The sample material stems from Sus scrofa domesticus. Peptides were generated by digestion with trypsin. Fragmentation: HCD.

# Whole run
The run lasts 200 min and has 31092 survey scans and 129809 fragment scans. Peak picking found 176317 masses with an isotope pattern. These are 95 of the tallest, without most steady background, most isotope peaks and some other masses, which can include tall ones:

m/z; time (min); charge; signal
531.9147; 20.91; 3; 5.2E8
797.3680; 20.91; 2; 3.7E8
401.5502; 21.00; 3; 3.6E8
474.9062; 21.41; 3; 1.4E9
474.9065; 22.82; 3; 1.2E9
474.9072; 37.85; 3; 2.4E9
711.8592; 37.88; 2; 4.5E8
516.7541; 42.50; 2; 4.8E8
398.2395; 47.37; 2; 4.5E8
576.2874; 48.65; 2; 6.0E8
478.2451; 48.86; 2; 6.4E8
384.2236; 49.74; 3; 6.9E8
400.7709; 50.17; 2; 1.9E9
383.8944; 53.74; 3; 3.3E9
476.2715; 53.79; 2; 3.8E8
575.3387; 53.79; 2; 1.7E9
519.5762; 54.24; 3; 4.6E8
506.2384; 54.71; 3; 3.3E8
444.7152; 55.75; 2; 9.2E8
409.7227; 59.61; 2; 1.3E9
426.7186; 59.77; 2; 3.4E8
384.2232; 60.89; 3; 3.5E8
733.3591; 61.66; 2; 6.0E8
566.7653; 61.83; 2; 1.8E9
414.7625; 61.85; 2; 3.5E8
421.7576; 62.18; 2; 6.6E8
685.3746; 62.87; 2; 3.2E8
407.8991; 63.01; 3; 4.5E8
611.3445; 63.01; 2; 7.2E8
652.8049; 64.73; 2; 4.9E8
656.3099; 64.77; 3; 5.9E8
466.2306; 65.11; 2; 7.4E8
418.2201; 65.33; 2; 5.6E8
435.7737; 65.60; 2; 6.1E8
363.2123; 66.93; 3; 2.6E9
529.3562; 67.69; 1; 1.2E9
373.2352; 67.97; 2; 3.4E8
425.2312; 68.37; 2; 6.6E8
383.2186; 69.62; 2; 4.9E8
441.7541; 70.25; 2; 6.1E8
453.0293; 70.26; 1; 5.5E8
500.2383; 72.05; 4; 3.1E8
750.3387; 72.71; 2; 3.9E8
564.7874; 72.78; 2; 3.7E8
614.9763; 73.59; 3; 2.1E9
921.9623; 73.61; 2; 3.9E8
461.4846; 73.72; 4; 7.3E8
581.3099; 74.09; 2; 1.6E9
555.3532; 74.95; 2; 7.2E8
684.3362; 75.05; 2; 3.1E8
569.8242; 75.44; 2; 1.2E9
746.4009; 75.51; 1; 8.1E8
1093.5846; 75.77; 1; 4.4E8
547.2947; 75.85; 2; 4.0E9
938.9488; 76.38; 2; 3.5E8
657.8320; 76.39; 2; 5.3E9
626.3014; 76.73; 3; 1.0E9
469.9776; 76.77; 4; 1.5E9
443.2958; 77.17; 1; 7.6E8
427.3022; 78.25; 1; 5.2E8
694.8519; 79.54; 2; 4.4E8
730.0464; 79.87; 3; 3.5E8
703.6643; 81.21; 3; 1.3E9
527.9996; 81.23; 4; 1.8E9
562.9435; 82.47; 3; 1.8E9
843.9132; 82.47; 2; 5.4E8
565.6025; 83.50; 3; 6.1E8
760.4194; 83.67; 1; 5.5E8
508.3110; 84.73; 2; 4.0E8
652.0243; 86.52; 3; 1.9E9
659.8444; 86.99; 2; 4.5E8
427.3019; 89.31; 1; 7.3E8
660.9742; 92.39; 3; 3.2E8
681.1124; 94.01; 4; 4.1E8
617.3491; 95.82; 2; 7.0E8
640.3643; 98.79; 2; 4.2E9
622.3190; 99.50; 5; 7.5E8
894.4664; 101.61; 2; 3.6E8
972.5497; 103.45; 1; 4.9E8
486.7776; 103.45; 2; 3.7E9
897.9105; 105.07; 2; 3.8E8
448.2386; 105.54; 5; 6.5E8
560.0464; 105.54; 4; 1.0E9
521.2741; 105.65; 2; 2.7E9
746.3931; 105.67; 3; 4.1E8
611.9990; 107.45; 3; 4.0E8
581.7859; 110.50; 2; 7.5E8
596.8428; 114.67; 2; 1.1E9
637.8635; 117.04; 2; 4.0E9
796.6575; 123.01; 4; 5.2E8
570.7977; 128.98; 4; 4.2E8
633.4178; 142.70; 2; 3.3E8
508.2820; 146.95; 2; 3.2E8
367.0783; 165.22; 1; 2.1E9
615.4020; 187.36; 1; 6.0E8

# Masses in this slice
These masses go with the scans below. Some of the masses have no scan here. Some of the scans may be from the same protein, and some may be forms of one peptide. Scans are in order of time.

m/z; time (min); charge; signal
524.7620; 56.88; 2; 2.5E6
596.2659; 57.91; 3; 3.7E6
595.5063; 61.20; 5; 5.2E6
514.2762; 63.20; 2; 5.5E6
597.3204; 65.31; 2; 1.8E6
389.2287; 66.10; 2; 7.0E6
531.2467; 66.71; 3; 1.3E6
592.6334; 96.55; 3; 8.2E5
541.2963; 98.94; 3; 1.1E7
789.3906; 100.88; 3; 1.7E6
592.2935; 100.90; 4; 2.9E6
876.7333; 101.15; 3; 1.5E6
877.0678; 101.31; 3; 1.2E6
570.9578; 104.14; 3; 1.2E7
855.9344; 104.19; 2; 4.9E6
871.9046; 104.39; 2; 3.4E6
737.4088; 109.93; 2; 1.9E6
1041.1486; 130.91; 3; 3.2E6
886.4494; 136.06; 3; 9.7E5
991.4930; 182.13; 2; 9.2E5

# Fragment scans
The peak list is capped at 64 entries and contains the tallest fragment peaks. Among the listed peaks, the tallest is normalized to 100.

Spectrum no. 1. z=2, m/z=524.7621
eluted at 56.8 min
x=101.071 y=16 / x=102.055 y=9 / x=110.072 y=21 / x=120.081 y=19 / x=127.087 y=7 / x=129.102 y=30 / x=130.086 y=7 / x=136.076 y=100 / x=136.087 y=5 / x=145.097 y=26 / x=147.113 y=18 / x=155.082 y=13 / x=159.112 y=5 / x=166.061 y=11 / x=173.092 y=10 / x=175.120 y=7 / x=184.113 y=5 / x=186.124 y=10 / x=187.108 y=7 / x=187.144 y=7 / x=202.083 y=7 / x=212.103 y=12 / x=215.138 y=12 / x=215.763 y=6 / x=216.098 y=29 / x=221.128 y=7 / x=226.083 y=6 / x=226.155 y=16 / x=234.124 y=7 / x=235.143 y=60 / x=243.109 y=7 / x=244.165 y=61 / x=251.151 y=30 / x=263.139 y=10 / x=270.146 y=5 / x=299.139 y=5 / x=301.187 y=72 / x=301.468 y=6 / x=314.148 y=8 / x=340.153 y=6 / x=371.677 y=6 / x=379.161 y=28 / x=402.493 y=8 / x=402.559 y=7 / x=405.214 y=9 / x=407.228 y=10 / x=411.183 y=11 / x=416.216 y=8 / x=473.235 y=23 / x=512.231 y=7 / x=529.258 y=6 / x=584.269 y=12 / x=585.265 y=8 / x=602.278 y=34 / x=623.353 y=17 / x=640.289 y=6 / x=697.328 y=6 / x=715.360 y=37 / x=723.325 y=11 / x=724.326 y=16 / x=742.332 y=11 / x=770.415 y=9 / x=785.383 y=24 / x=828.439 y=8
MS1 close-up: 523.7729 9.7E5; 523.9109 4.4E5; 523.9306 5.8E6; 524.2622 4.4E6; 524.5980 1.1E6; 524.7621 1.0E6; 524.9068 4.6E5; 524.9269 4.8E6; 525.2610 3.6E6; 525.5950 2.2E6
Fragment annotation: -
Shortlist: unknown

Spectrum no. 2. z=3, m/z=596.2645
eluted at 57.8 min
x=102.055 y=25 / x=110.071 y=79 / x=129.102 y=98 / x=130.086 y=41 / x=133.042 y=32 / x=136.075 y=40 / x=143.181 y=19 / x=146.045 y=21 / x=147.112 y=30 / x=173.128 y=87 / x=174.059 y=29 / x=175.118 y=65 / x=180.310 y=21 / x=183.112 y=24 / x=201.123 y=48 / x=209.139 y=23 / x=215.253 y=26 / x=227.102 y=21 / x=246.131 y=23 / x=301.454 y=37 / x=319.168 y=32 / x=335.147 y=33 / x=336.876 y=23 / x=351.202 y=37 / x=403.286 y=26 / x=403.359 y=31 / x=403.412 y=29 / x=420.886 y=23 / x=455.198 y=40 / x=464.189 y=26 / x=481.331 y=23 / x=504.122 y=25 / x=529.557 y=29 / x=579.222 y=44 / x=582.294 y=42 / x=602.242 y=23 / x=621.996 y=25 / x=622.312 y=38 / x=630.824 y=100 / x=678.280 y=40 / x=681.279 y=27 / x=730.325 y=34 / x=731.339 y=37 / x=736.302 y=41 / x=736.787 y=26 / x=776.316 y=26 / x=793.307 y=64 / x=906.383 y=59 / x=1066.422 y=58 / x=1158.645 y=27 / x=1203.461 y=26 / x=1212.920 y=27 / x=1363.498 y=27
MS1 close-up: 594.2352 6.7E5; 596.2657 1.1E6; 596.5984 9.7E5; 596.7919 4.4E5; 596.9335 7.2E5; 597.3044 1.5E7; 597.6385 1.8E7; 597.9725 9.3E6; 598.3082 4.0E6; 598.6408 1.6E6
Fragment annotation: 175.118 = y(1), 335.147 = y(2), 464.189 = y(3), 579.222 = y(4), 678.280 = y(5), 793.307 = y(6), 906.383 = y(7), 1066.422 = y(8), 1203.461 = y(9), 602.242 = y(9)++, 681.279 = y(11)++, 529.557 = y(13)+++, 201.123 = b(2), 736.302 = y(12)-H2O++, 736.787 = y(12)-NH3++, 183.112 = b(2)-H2O, 173.128 = a(2), 102.055 = E immonium, 110.071 = H immonium, 133.042 = C(cam) immonium
Shortlist: {"LSPQGTHC(+57.02)LDVDEC(+57.02)R": "almost certain, 99%"}

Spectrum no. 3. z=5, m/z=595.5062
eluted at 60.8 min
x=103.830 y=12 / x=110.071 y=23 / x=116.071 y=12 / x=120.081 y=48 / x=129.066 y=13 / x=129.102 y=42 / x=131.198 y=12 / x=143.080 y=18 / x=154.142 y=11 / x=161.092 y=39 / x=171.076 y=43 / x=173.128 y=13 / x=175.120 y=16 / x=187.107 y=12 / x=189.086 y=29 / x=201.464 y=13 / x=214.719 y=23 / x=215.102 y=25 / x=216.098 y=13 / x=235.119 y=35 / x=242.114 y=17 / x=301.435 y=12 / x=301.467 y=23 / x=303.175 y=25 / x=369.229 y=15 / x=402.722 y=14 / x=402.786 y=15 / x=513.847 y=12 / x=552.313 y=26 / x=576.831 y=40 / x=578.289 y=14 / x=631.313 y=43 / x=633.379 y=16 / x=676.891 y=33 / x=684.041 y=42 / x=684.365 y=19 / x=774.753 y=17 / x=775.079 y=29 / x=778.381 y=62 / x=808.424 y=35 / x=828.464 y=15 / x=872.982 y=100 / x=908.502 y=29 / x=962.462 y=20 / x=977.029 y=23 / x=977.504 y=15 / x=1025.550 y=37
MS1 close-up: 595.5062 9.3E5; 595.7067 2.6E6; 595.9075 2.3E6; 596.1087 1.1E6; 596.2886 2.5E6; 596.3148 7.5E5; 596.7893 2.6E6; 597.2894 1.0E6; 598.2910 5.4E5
Fragment annotation: 175.120 = y(1), 369.229 = y(3), 828.464 = y(8), 576.831 = y(11)++, 633.379 = y(12)++, 676.891 = y(13)++, 872.982 = y(17)++, 908.502 = y(18)++, 977.029 = y(19)++, 1025.550 = y(20)++, 684.041 = y(20)+++, 774.753 = y(23)+++, 808.424 = y(24)+++, 189.086 = b(2), 171.076 = b(2)-H2O, 242.114 = b(3)-H2O, 161.092 = a(2), 129.066 = int(AG), 216.098 = int(SQ), 235.119 = int(PH), 110.071 = H immonium, 120.081 = F immonium
Shortlist: {"TSAGSFTGSQPHAPASHSLPARPPPPAPPR": "highly likely, 90%"}

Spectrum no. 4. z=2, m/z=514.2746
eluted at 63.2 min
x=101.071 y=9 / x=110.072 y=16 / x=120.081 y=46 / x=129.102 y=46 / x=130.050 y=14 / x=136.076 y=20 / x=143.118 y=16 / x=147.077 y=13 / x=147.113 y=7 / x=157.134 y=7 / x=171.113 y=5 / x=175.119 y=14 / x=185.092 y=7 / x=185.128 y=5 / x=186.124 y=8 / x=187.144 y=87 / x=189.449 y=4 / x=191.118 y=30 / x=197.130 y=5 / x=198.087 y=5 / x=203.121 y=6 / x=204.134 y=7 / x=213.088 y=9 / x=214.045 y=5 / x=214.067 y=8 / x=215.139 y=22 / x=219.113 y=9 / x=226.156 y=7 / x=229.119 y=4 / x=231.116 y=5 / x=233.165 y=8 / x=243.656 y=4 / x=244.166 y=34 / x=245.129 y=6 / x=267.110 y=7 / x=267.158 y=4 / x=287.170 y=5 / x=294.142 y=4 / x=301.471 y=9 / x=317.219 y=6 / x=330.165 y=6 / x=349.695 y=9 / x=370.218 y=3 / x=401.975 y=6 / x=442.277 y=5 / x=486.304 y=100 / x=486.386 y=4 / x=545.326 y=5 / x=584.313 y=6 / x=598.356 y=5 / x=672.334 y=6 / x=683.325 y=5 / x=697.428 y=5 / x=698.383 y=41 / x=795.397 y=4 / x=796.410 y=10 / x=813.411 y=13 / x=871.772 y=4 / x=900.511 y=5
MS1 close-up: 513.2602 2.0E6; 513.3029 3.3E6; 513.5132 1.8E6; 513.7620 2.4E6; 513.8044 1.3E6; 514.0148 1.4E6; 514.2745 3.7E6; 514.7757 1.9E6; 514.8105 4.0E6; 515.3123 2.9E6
Fragment annotation: 175.119 = y(1), 486.304 = y(4), 243.656 = y(4)++, 698.383 = y(6), 349.695 = y(6)++, 813.411 = y(7), 215.139 = b(2), 330.165 = b(3), 795.397 = y(7)-H2O, 197.130 = b(2)-H2O, 187.144 = a(2), 185.092 = int(DP-CO), 213.088 = int(DP), 229.119 = int(LD)
Shortlist: {"TLDPDPTIR": "highly likely, 90%"}

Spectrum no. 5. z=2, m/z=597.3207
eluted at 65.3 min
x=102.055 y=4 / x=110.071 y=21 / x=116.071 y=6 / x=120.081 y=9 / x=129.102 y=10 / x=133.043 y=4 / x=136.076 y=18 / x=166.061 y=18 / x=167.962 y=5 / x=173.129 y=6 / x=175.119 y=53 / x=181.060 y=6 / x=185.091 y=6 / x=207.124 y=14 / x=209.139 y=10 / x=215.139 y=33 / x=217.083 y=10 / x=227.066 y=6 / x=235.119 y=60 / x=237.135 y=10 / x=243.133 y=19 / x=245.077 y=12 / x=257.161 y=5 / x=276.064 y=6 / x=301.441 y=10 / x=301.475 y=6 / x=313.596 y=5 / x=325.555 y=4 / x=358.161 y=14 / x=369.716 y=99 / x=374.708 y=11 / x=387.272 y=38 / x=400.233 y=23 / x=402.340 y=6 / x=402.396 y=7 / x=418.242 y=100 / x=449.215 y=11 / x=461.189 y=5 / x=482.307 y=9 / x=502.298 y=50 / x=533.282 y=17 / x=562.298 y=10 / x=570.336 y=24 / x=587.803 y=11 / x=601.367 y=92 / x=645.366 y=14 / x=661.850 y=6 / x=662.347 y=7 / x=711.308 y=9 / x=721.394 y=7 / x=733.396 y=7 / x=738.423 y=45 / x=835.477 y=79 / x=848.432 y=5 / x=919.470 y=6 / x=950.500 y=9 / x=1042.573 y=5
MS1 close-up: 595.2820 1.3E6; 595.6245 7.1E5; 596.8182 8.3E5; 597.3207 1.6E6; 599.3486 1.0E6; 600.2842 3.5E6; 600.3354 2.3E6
Fragment annotation: 175.119 = y(1), 387.272 = y(3), 502.298 = y(4), 601.367 = y(5), 738.423 = y(6), 369.716 = y(6)++, 835.477 = y(7), 418.242 = y(7)++, 950.500 = y(8), 243.133 = b(2), 358.161 = b(3), 257.161 = y(2)-NH3, 721.394 = y(6)-NH3, 215.139 = a(2), 207.124 = int(PH-CO), 209.139 = int(HV-CO), 217.083 = int(ED-CO), 227.066 = int(ED-H2O), 235.119 = int(PH), 237.135 = int(HV), 245.077 = int(ED), 449.215 = int(DPHV), 562.298 = int(PHVDI), 102.055 = E immonium, 110.071 = H immonium
Shortlist: {"LEDPHVDIVR as its M+1 isotope": "almost certain, 99%"}

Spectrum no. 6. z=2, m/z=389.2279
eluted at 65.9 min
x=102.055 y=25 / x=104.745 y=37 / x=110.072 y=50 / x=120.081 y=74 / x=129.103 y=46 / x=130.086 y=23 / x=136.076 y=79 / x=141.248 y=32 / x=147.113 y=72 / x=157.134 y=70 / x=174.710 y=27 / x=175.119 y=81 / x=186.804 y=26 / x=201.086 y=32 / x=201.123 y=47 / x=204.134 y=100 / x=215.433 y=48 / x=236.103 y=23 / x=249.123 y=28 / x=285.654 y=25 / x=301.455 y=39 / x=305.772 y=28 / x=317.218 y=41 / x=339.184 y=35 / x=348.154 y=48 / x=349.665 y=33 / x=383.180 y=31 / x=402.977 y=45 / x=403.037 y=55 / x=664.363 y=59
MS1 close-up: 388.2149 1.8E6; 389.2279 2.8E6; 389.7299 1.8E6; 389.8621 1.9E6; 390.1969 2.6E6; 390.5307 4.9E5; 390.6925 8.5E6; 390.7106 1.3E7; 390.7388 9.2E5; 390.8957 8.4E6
Fragment annotation: 147.113 = y(1), 204.134 = y(2), 317.218 = y(3), 664.363 = y(6), 129.103 = y(1)-H2O, 130.086 = y(1)-NH3, 157.134 = a(2), 348.154 = int(AEF), 102.055 = E immonium, 120.081 = F immonium
Shortlist: {"LAEFIGK": "more likely than not, 80%"}

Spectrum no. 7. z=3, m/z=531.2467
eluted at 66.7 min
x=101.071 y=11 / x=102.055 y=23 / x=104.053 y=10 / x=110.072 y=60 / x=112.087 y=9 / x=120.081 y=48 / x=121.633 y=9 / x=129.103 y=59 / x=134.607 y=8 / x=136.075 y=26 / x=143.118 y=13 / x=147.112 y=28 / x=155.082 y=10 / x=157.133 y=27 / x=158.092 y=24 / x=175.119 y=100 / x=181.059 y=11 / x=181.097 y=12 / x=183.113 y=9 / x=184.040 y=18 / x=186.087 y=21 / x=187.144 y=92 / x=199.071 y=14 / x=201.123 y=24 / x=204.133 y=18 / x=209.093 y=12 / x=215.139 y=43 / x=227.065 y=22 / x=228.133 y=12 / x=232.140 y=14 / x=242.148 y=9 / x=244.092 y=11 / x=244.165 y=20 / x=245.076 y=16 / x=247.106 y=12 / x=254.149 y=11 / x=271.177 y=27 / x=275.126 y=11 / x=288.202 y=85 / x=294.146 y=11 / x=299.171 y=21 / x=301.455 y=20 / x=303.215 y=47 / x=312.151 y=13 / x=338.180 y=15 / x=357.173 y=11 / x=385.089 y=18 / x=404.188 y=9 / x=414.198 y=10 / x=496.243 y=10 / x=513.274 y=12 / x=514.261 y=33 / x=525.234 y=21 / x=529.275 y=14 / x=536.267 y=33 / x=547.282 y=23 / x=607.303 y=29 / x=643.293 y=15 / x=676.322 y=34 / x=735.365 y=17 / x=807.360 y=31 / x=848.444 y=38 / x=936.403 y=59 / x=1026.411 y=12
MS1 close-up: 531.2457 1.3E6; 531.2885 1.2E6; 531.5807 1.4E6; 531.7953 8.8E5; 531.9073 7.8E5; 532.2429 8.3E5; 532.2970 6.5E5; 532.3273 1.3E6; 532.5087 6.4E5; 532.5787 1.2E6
Fragment annotation: 175.119 = y(1), 303.215 = y(2), 547.282 = y(4), 676.322 = y(5), 807.360 = y(6), 404.188 = y(6)++, 936.403 = y(7), 245.076 = b(2), 158.092 = y(1)-NH3, 529.275 = y(4)-H2O, 227.065 = b(2)-H2O, 102.055 = a(1), 525.234 = parent-H2O+++, 299.171 = int(INA), 414.198 = int(DINA), 104.053 = M immonium, 112.087 = R-NH3 immonium
Shortlist: {"EDINAIEMEEDKR": "almost certain, 99%"}
Probable second peptide in the scan: TIIQAPYEK, 2+, precursor 531.80. Ions: 147.112 = y(1), 215.139 = b(2), 536.267 = y(4), 607.303 = y(5), 735.365 = y(6), 848.444 = y(7)

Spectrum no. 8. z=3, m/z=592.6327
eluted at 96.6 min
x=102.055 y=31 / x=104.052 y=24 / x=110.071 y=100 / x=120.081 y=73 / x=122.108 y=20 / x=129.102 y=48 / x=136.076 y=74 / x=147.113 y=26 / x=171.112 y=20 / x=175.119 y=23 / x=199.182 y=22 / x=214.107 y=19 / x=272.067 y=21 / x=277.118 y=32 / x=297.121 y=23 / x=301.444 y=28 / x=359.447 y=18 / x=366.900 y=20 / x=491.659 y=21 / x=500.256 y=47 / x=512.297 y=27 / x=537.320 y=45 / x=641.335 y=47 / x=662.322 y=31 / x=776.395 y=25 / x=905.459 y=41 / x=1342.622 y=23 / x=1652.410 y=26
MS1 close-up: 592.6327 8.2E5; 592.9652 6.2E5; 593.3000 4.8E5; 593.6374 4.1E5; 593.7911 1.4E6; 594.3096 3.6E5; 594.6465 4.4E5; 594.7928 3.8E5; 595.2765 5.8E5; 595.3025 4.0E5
Fragment annotation: 175.119 = y(1), 500.256 = y(4), 776.395 = y(6), 905.459 = y(7), 512.297 = b(5), 641.335 = b(6), 171.112 = int(GL), 102.055 = E immonium, 104.052 = M immonium, 110.071 = H immonium, 136.076 = Y immonium
Shortlist: {"RAGLNEMVEYITHSR": "highly likely, 90%"}

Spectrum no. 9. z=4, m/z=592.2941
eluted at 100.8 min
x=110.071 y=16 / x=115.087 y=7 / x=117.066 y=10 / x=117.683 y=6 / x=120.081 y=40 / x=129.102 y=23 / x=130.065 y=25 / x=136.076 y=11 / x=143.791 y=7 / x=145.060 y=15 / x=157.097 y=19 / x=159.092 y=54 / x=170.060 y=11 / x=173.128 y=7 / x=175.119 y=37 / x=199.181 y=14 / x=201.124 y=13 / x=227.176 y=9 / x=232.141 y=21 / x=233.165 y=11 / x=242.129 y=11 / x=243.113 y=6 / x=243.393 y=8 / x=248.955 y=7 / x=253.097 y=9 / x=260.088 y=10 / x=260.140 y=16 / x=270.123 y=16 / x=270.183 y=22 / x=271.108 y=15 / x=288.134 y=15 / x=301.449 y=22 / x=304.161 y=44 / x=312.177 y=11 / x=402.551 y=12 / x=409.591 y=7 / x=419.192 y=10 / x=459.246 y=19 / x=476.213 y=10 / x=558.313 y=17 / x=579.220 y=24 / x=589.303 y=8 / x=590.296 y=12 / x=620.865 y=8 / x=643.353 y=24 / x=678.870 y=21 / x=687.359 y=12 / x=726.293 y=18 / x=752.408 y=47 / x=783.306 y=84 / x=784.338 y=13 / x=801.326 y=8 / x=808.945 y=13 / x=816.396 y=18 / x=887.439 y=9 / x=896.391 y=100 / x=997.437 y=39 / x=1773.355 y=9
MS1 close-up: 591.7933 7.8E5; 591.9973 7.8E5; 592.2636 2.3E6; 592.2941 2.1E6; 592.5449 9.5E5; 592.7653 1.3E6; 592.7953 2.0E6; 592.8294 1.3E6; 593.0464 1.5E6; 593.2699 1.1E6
Fragment annotation: 175.119 = y(1), 312.177 = y(2), 459.246 = y(3), 558.313 = y(4), 687.359 = y(5), 816.396 = y(6), 887.439 = y(7), 145.060 = b(2), 260.088 = b(3), 117.066 = a(2), 110.071 = H immonium, 120.081 = F immonium
Shortlist: {"SGDSLLLLHHGDFSAEEVFHR": "highly likely, 90%"}
Probable second peptide in the scan: WTLGFC(+57.02)DER, 2+, precursor 592.27. Ions: 288.134 = b(2), 304.161 = y(2), 579.220 = y(4), 783.306 = y(6), 896.391 = y(7), 997.437 = y(8)

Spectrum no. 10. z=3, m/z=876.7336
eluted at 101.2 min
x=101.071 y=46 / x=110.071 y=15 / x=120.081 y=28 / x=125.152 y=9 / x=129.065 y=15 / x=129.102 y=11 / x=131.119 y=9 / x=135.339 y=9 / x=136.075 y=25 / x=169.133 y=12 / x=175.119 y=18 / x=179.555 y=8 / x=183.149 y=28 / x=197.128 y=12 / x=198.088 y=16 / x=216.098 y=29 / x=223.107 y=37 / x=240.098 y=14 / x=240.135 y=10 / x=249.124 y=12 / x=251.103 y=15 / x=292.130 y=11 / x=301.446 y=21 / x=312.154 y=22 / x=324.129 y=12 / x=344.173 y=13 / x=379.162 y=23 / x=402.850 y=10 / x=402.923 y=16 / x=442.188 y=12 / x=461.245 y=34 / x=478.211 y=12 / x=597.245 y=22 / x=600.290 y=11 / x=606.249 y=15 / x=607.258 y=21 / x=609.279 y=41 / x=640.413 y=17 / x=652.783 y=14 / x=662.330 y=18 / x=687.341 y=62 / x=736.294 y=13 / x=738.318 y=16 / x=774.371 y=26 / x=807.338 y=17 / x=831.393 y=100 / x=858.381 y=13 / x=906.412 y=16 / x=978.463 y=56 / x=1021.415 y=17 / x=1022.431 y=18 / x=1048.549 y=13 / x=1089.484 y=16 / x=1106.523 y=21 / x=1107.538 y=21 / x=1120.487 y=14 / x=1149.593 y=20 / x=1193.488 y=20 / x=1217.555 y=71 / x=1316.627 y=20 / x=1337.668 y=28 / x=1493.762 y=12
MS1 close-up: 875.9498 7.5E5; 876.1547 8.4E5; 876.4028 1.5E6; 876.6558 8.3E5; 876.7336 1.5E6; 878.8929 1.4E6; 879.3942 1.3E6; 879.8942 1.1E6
Fragment annotation: 478.211 = y(4), 607.258 = y(5), 736.294 = y(6), 807.338 = y(7), 906.412 = y(8), 1021.415 = y(9), 1120.487 = y(10), 1217.555 = y(11), 1316.627 = y(12), 324.129 = b(3), 609.279 = b(5), 738.318 = b(6), 606.249 = b(10)++, 129.102 = y(1)-H2O, 1193.488 = b(10)-H2O, 597.245 = b(10)-H2O++, 312.154 = int(PVD), 101.071 = Q immonium, 110.071 = H immonium
Shortlist: {"AHDWVEEDQTVVPVDVAEESEDK as its M+2 isotope": "almost certain, 99%"}

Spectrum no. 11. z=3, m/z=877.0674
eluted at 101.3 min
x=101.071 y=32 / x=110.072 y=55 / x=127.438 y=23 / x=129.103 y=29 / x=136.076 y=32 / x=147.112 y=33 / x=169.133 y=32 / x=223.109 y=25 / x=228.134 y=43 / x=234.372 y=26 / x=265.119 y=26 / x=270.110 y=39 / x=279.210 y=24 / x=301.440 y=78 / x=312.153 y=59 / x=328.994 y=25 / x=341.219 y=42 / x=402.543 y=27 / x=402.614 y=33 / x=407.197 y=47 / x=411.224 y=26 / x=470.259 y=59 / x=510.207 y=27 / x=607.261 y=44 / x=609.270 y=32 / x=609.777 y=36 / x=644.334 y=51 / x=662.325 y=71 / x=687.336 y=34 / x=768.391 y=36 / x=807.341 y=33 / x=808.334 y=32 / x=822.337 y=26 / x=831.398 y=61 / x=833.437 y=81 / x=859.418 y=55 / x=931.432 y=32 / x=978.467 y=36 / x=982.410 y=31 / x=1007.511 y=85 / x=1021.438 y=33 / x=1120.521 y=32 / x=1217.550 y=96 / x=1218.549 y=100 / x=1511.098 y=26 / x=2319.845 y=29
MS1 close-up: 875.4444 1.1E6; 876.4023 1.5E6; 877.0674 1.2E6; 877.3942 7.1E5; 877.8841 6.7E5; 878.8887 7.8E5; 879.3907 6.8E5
Fragment annotation: 147.112 = y(1), 607.261 = y(5), 807.341 = y(7), 1021.438 = y(9), 1120.521 = y(10), 1217.550 = y(11), 510.207 = b(4), 609.270 = b(5), 129.103 = y(1)-H2O, 101.071 = Q immonium, 110.072 = H immonium, 1218.549 = y(11) M+1
Shortlist: {"AHDWVEEDQTVVPVDVAEESEDK as its M+3 isotope": "highly likely, 90%"}

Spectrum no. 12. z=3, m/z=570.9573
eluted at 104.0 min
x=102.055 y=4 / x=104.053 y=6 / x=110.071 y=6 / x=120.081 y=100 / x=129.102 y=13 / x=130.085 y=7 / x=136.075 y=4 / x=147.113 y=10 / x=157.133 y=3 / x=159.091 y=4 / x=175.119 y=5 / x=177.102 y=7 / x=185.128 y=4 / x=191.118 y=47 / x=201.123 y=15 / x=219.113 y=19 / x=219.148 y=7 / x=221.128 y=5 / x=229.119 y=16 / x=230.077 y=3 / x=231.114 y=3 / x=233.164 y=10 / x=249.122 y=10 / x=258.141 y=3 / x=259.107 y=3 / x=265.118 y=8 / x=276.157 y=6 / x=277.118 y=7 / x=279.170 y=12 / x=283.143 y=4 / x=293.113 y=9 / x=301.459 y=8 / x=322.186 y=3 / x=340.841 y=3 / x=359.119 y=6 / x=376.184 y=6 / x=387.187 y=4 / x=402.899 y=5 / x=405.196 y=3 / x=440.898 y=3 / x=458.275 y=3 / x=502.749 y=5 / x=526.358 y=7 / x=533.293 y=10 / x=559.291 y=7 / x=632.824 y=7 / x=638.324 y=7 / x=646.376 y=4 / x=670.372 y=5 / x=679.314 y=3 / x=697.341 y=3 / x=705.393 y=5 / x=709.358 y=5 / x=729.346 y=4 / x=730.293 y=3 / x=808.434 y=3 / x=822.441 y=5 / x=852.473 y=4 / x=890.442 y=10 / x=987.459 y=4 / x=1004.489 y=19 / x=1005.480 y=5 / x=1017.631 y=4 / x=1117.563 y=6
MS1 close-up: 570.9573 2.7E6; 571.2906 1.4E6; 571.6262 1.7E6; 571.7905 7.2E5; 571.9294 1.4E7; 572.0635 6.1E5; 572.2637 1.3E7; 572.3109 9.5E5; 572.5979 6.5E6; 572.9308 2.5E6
Fragment annotation: 147.113 = y(1), 276.157 = y(2), 405.196 = y(3), 533.293 = y(4), 646.376 = y(5), 890.442 = y(7), 1004.489 = y(8), 502.749 = y(8)++, 1117.563 = y(9), 559.291 = y(9)++, 632.824 = y(10)++, 697.341 = y(11)++, 219.113 = b(2), 129.102 = y(1)-H2O, 130.085 = y(1)-NH3, 258.141 = y(2)-H2O, 387.187 = y(3)-H2O, 987.459 = y(8)-NH3, 709.358 = b(12)-H2O++, 191.118 = a(2), 201.123 = int(VE-CO), 229.119 = int(VE), 230.077 = int(ND), 249.122 = int(EF-CO), 259.107 = int(EF-H2O), 277.118 = int(EF), 359.119 = int(NDE), 376.184 = int(FVE), 102.055 = E immonium, 120.081 = F immonium
Shortlist: {"AFVEFLNDEIKEEK": "almost certain, 99%"}

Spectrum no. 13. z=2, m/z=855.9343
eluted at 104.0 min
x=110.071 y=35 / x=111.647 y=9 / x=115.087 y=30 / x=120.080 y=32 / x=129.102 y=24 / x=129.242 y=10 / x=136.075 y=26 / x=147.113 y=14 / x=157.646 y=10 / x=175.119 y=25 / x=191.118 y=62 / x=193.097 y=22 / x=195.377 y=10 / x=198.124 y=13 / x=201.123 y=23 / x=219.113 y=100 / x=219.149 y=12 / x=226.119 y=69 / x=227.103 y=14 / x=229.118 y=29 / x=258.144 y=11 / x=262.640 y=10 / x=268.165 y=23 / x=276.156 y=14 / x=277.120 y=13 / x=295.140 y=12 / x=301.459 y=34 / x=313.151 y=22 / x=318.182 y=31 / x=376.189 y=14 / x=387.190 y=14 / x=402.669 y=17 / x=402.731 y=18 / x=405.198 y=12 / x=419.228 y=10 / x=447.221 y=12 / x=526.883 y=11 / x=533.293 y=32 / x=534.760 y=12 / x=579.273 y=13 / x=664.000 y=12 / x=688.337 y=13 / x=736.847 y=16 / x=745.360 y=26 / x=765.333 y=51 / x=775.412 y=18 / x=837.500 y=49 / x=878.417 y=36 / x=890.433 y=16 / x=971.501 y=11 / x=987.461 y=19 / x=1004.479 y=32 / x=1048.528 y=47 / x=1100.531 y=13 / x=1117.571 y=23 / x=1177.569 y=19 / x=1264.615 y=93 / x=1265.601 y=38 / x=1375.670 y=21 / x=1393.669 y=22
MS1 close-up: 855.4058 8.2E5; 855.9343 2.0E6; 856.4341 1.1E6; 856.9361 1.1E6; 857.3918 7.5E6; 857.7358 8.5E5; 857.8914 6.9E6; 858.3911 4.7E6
The same neutral mass as scan 12, in a different charge state and at about the same time. Recurring here: scan 12's b(2), y(1), y(2), y(3), y(4), y(7), y(8) and y(9).
Fragment annotation: 147.113 = y(1), 276.156 = y(2), 405.198 = y(3), 533.293 = y(4), 775.412 = y(6), 890.433 = y(7), 1004.479 = y(8), 1117.571 = y(9), 1393.669 = y(11), 219.113 = b(2), 318.182 = b(3), 447.221 = b(4), 129.102 = y(1)-H2O, 258.144 = y(2)-H2O, 387.190 = y(3)-H2O, 987.461 = y(8)-NH3, 1100.531 = y(9)-NH3, 1375.670 = y(11)-H2O, 688.337 = y(11)-H2O++, 191.118 = a(2), 419.228 = a(4), 120.080 = F immonium
Shortlist: {"AFVEFLNDEIKEEK": "almost certain, 99%"}

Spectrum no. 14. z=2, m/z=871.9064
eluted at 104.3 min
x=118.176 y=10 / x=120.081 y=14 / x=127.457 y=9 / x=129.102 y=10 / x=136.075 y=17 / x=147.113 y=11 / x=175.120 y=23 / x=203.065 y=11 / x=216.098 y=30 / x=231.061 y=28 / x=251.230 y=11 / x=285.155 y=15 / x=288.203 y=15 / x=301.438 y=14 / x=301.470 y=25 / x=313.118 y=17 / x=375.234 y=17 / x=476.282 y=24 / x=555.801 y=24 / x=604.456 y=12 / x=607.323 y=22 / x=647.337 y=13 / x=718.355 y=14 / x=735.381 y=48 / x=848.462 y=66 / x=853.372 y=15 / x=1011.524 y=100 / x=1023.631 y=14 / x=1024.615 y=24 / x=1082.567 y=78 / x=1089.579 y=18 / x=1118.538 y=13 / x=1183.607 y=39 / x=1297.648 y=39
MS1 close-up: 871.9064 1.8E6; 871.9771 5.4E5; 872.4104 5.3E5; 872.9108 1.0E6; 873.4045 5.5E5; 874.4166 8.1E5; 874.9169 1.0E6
Fragment annotation: 175.120 = y(1), 288.203 = y(2), 375.234 = y(3), 476.282 = y(4), 607.323 = y(5), 735.381 = y(6), 848.462 = y(7), 1011.524 = y(8), 1082.567 = y(9), 1183.607 = y(10), 1297.648 = y(11), 231.061 = b(2), 718.355 = y(6)-NH3, 203.065 = a(2), 216.098 = int(SQ), 136.075 = Y immonium
Shortlist: {"DDSQNTAYLQMTSLR": "almost certain, 99%"}

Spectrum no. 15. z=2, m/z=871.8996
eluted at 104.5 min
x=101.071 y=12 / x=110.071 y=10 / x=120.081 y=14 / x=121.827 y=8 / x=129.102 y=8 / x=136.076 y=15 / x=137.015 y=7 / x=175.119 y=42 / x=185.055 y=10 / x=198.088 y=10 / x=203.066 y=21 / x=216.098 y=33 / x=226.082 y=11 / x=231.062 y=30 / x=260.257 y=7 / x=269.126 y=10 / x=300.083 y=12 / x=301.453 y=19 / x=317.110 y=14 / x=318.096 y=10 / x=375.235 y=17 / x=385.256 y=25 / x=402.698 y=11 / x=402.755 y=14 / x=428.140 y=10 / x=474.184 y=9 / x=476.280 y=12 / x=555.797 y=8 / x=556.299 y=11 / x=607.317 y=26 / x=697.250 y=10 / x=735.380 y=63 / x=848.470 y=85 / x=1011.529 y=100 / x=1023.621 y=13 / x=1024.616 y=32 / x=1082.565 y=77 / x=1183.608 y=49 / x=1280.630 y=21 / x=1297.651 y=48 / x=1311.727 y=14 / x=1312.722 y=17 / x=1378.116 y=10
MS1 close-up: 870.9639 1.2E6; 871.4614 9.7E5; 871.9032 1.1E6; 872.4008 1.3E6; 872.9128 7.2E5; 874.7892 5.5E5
Same precursor as scan 14 and at about the same time. Shared peaks include scan 14's y(4), y(5), y(6), y(7), y(8), y(9), y(10) and y(11).
Fragment annotation: 175.119 = y(1), 375.235 = y(3), 476.280 = y(4), 607.317 = y(5), 735.380 = y(6), 848.470 = y(7), 1011.529 = y(8), 1082.565 = y(9), 1183.608 = y(10), 1297.651 = y(11), 231.062 = b(2), 318.096 = b(3), 1280.630 = y(11)-NH3, 300.083 = b(3)-H2O, 428.140 = b(4)-H2O, 203.066 = a(2), 198.088 = int(SQ-H2O), 216.098 = int(SQ), 101.071 = Q immonium, 136.076 = Y immonium
Shortlist: {"DDSQNTAYLQMTSLR": "almost certain, 99%"}

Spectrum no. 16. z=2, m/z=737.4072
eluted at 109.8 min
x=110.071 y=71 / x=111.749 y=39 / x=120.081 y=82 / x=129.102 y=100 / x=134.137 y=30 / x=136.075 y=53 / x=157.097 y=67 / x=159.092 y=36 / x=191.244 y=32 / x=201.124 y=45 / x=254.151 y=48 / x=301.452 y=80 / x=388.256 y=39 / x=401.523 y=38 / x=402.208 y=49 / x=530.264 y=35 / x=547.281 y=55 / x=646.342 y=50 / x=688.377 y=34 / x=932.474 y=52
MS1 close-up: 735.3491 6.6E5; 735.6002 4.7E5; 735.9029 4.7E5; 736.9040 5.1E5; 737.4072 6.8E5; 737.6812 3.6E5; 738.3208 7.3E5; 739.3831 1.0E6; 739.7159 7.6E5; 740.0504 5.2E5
Fragment annotation: 547.281 = y(5), 646.342 = y(6), 932.474 = y(9), 157.097 = b(2), 530.264 = y(5)-NH3, 129.102 = a(2)
Shortlist: {"GVLSAITNAVQNTGK as its M+1 isotope": "highly likely, 90%"}

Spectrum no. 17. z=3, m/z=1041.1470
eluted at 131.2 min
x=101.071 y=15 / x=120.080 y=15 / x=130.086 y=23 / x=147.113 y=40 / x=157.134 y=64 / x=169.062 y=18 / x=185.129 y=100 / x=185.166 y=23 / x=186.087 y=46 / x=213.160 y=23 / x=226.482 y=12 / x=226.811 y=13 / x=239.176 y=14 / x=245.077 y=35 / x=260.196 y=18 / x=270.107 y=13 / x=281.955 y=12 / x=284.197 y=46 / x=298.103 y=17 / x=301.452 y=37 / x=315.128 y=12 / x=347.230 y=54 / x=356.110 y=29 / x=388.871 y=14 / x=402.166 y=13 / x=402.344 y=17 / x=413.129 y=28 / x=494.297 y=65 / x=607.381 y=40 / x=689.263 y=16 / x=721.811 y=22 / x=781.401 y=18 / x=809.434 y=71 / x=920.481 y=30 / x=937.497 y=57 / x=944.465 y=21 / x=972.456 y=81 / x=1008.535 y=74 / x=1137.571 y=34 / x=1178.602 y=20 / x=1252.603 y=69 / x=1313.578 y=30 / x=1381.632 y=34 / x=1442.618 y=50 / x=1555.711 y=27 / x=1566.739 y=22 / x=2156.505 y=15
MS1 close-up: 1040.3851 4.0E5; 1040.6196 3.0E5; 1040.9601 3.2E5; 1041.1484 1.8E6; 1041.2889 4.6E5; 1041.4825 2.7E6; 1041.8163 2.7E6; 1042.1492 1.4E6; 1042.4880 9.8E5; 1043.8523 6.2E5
Fragment annotation: 147.113 = y(1), 260.196 = y(2), 347.230 = y(3), 494.297 = y(4), 607.381 = y(5), 809.434 = y(7), 937.497 = y(8), 1008.535 = y(9), 1137.571 = y(10), 1252.603 = y(11), 1381.632 = y(12), 1566.739 = y(14), 185.129 = b(2), 284.197 = b(3), 972.456 = b(8), 1313.578 = b(11), 1442.618 = b(12), 721.811 = b(12)++, 1555.711 = b(13), 130.086 = y(1)-NH3, 920.481 = y(8)-NH3, 157.134 = a(2), 944.465 = a(8), 185.166 = int(LV-CO), 186.087 = int(GQ), 213.160 = int(LV), 245.077 = int(ED), 315.128 = int(GQE), 101.071 = Q immonium, 120.080 = F immonium
Shortlist: {"ALVLDC(+57.02)HYPEDEIGQEDEAQSDIFSIK": "almost certain, 99%"}

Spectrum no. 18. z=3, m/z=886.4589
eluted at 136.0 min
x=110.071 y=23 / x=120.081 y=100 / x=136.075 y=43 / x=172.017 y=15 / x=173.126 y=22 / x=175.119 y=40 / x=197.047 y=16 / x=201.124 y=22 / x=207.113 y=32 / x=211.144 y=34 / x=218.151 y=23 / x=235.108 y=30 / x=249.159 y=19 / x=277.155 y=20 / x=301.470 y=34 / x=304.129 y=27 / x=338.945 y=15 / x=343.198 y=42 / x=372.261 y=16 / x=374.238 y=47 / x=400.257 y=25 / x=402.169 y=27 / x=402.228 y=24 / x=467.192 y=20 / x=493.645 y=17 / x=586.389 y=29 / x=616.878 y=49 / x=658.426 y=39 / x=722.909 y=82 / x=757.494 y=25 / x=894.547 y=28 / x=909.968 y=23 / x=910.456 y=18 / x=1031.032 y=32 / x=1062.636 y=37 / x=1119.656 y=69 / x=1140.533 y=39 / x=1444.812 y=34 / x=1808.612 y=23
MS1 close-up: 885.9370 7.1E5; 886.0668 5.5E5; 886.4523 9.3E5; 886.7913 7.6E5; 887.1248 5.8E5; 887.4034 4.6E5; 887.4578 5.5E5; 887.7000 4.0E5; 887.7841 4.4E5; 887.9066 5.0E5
Fragment annotation: 175.119 = y(1), 658.426 = y(6), 757.494 = y(7), 894.547 = y(8), 1062.636 = y(10), 1119.656 = y(11), 616.878 = y(12)++, 1444.812 = y(14), 722.909 = y(14)++, 909.968 = y(18)++, 201.124 = b(2), 173.126 = a(2), 207.113 = int(SF-CO), 235.108 = int(SF), 110.071 = H immonium, 120.081 = F immonium, 136.075 = Y immonium
Shortlist: {"ISFSYAGLSGDDPDLGPAHVVTVIAR": "highly likely, 90%"}

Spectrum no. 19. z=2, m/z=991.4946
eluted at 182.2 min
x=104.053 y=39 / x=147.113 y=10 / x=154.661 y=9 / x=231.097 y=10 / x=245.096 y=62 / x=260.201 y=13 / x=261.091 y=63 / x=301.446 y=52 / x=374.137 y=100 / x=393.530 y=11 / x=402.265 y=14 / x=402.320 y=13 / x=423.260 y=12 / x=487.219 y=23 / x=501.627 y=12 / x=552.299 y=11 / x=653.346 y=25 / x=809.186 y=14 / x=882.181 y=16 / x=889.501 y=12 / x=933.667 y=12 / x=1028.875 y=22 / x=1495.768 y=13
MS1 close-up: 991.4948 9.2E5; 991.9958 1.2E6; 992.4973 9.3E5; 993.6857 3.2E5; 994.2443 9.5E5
Fragment annotation: 147.113 = y(1), 260.201 = y(2), 423.260 = y(3), 552.299 = y(4), 653.346 = y(5), 1495.768 = y(13), 245.096 = b(2), 374.137 = b(3), 487.219 = b(4), 231.097 = int(TE), 261.091 = int(ME), 104.053 = M immonium
Shortlist: {"(+42.01)-AMELSDANLQTLTEYLK": "almost certain, 99%"}

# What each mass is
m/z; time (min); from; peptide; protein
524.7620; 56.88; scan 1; unknown; -
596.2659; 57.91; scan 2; LSPQGTHC(+57.02)LDVDEC(+57.02)R; Latent-transforming growth factor beta-binding protein 4 (A0A480IJJ4)
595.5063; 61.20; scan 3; TSAGSFTGSQPHAPASHSLPARPPPPAPPR; Latent-transforming growth factor beta-binding protein 4 (A0A480IJJ4)
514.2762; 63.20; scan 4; TLDPDPTIR; Exportin-2 (A0A8D0JV84)
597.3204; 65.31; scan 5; LEDPHVDIVR as its M+1 isotope; TMEM43
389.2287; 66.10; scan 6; LAEFIGK (uncertain); -
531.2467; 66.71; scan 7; EDINAIEMEEDKR; RBM25
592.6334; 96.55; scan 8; RAGLNEMVEYITHSR; Serine/threonine-protein phosphatase 2A 56 kDa regulatory subunit (A0A8D0TZB2)
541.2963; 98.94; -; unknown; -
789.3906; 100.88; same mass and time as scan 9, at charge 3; SGDSLLLLHHGDFSAEEVFHR; TMEM43
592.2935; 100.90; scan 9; SGDSLLLLHHGDFSAEEVFHR; TMEM43
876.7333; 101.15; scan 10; AHDWVEEDQTVVPVDVAEESEDK as its M+2 isotope; Family with sequence similarity 114 member A1 (A0A8D0YJX1)
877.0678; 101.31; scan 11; AHDWVEEDQTVVPVDVAEESEDK as its M+3 isotope; Family with sequence similarity 114 member A1 (A0A8D0YJX1)
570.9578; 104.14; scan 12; AFVEFLNDEIKEEK; C1QBP
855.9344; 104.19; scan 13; AFVEFLNDEIKEEK; C1QBP
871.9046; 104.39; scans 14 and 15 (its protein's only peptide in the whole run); DDSQNTAYLQMTSLR; IGHG (rests on one peptide)
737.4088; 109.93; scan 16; GVLSAITNAVQNTGK as its M+1 isotope; Family with sequence similarity 114 member A1 (A0A8D0YJX1)
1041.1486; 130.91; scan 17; ALVLDC(+57.02)HYPEDEIGQEDEAQSDIFSIK; C1QBP
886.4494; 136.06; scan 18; ISFSYAGLSGDDPDLGPAHVVTVIAR; TMEM43
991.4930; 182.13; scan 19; (+42.01)-AMELSDANLQTLTEYLK; Exportin-2 (A0A8D0JV84)

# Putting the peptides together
- Scans 2 and 3: 2 peptides of Latent-transforming growth factor beta-binding protein 4 (A0A480IJJ4). These scans cover residues 586-600 and 1144-1173 of its 1631 residues.
- Scans 4 and 19: 2 peptides of Exportin-2 (A0A8D0JV84). These scans cover residues 2-18 and 20-28 of its 973 residues.
- Scans 5, 9 and 18: 3 peptides of Transmembrane protein 43 (TMEM43, A0A481D3P3). These scans cover residues 211-220, 241-266 and 279-299 of its 400 residues.
- Scans 10, 11 and 16: 2 peptides of Family with sequence similarity 114 member A1 (A0A8D0YJX1). These scans cover residues 251-265 and 436-458 of its 606 residues.
- Scans 12, 13 and 17: 2 peptides of Complement component 1 Q subcomponent-binding protein, mitochondrial (C1QBP, A0A0D5BWD2). These scans cover residues 81-94 and 180-206 of its 281 residues.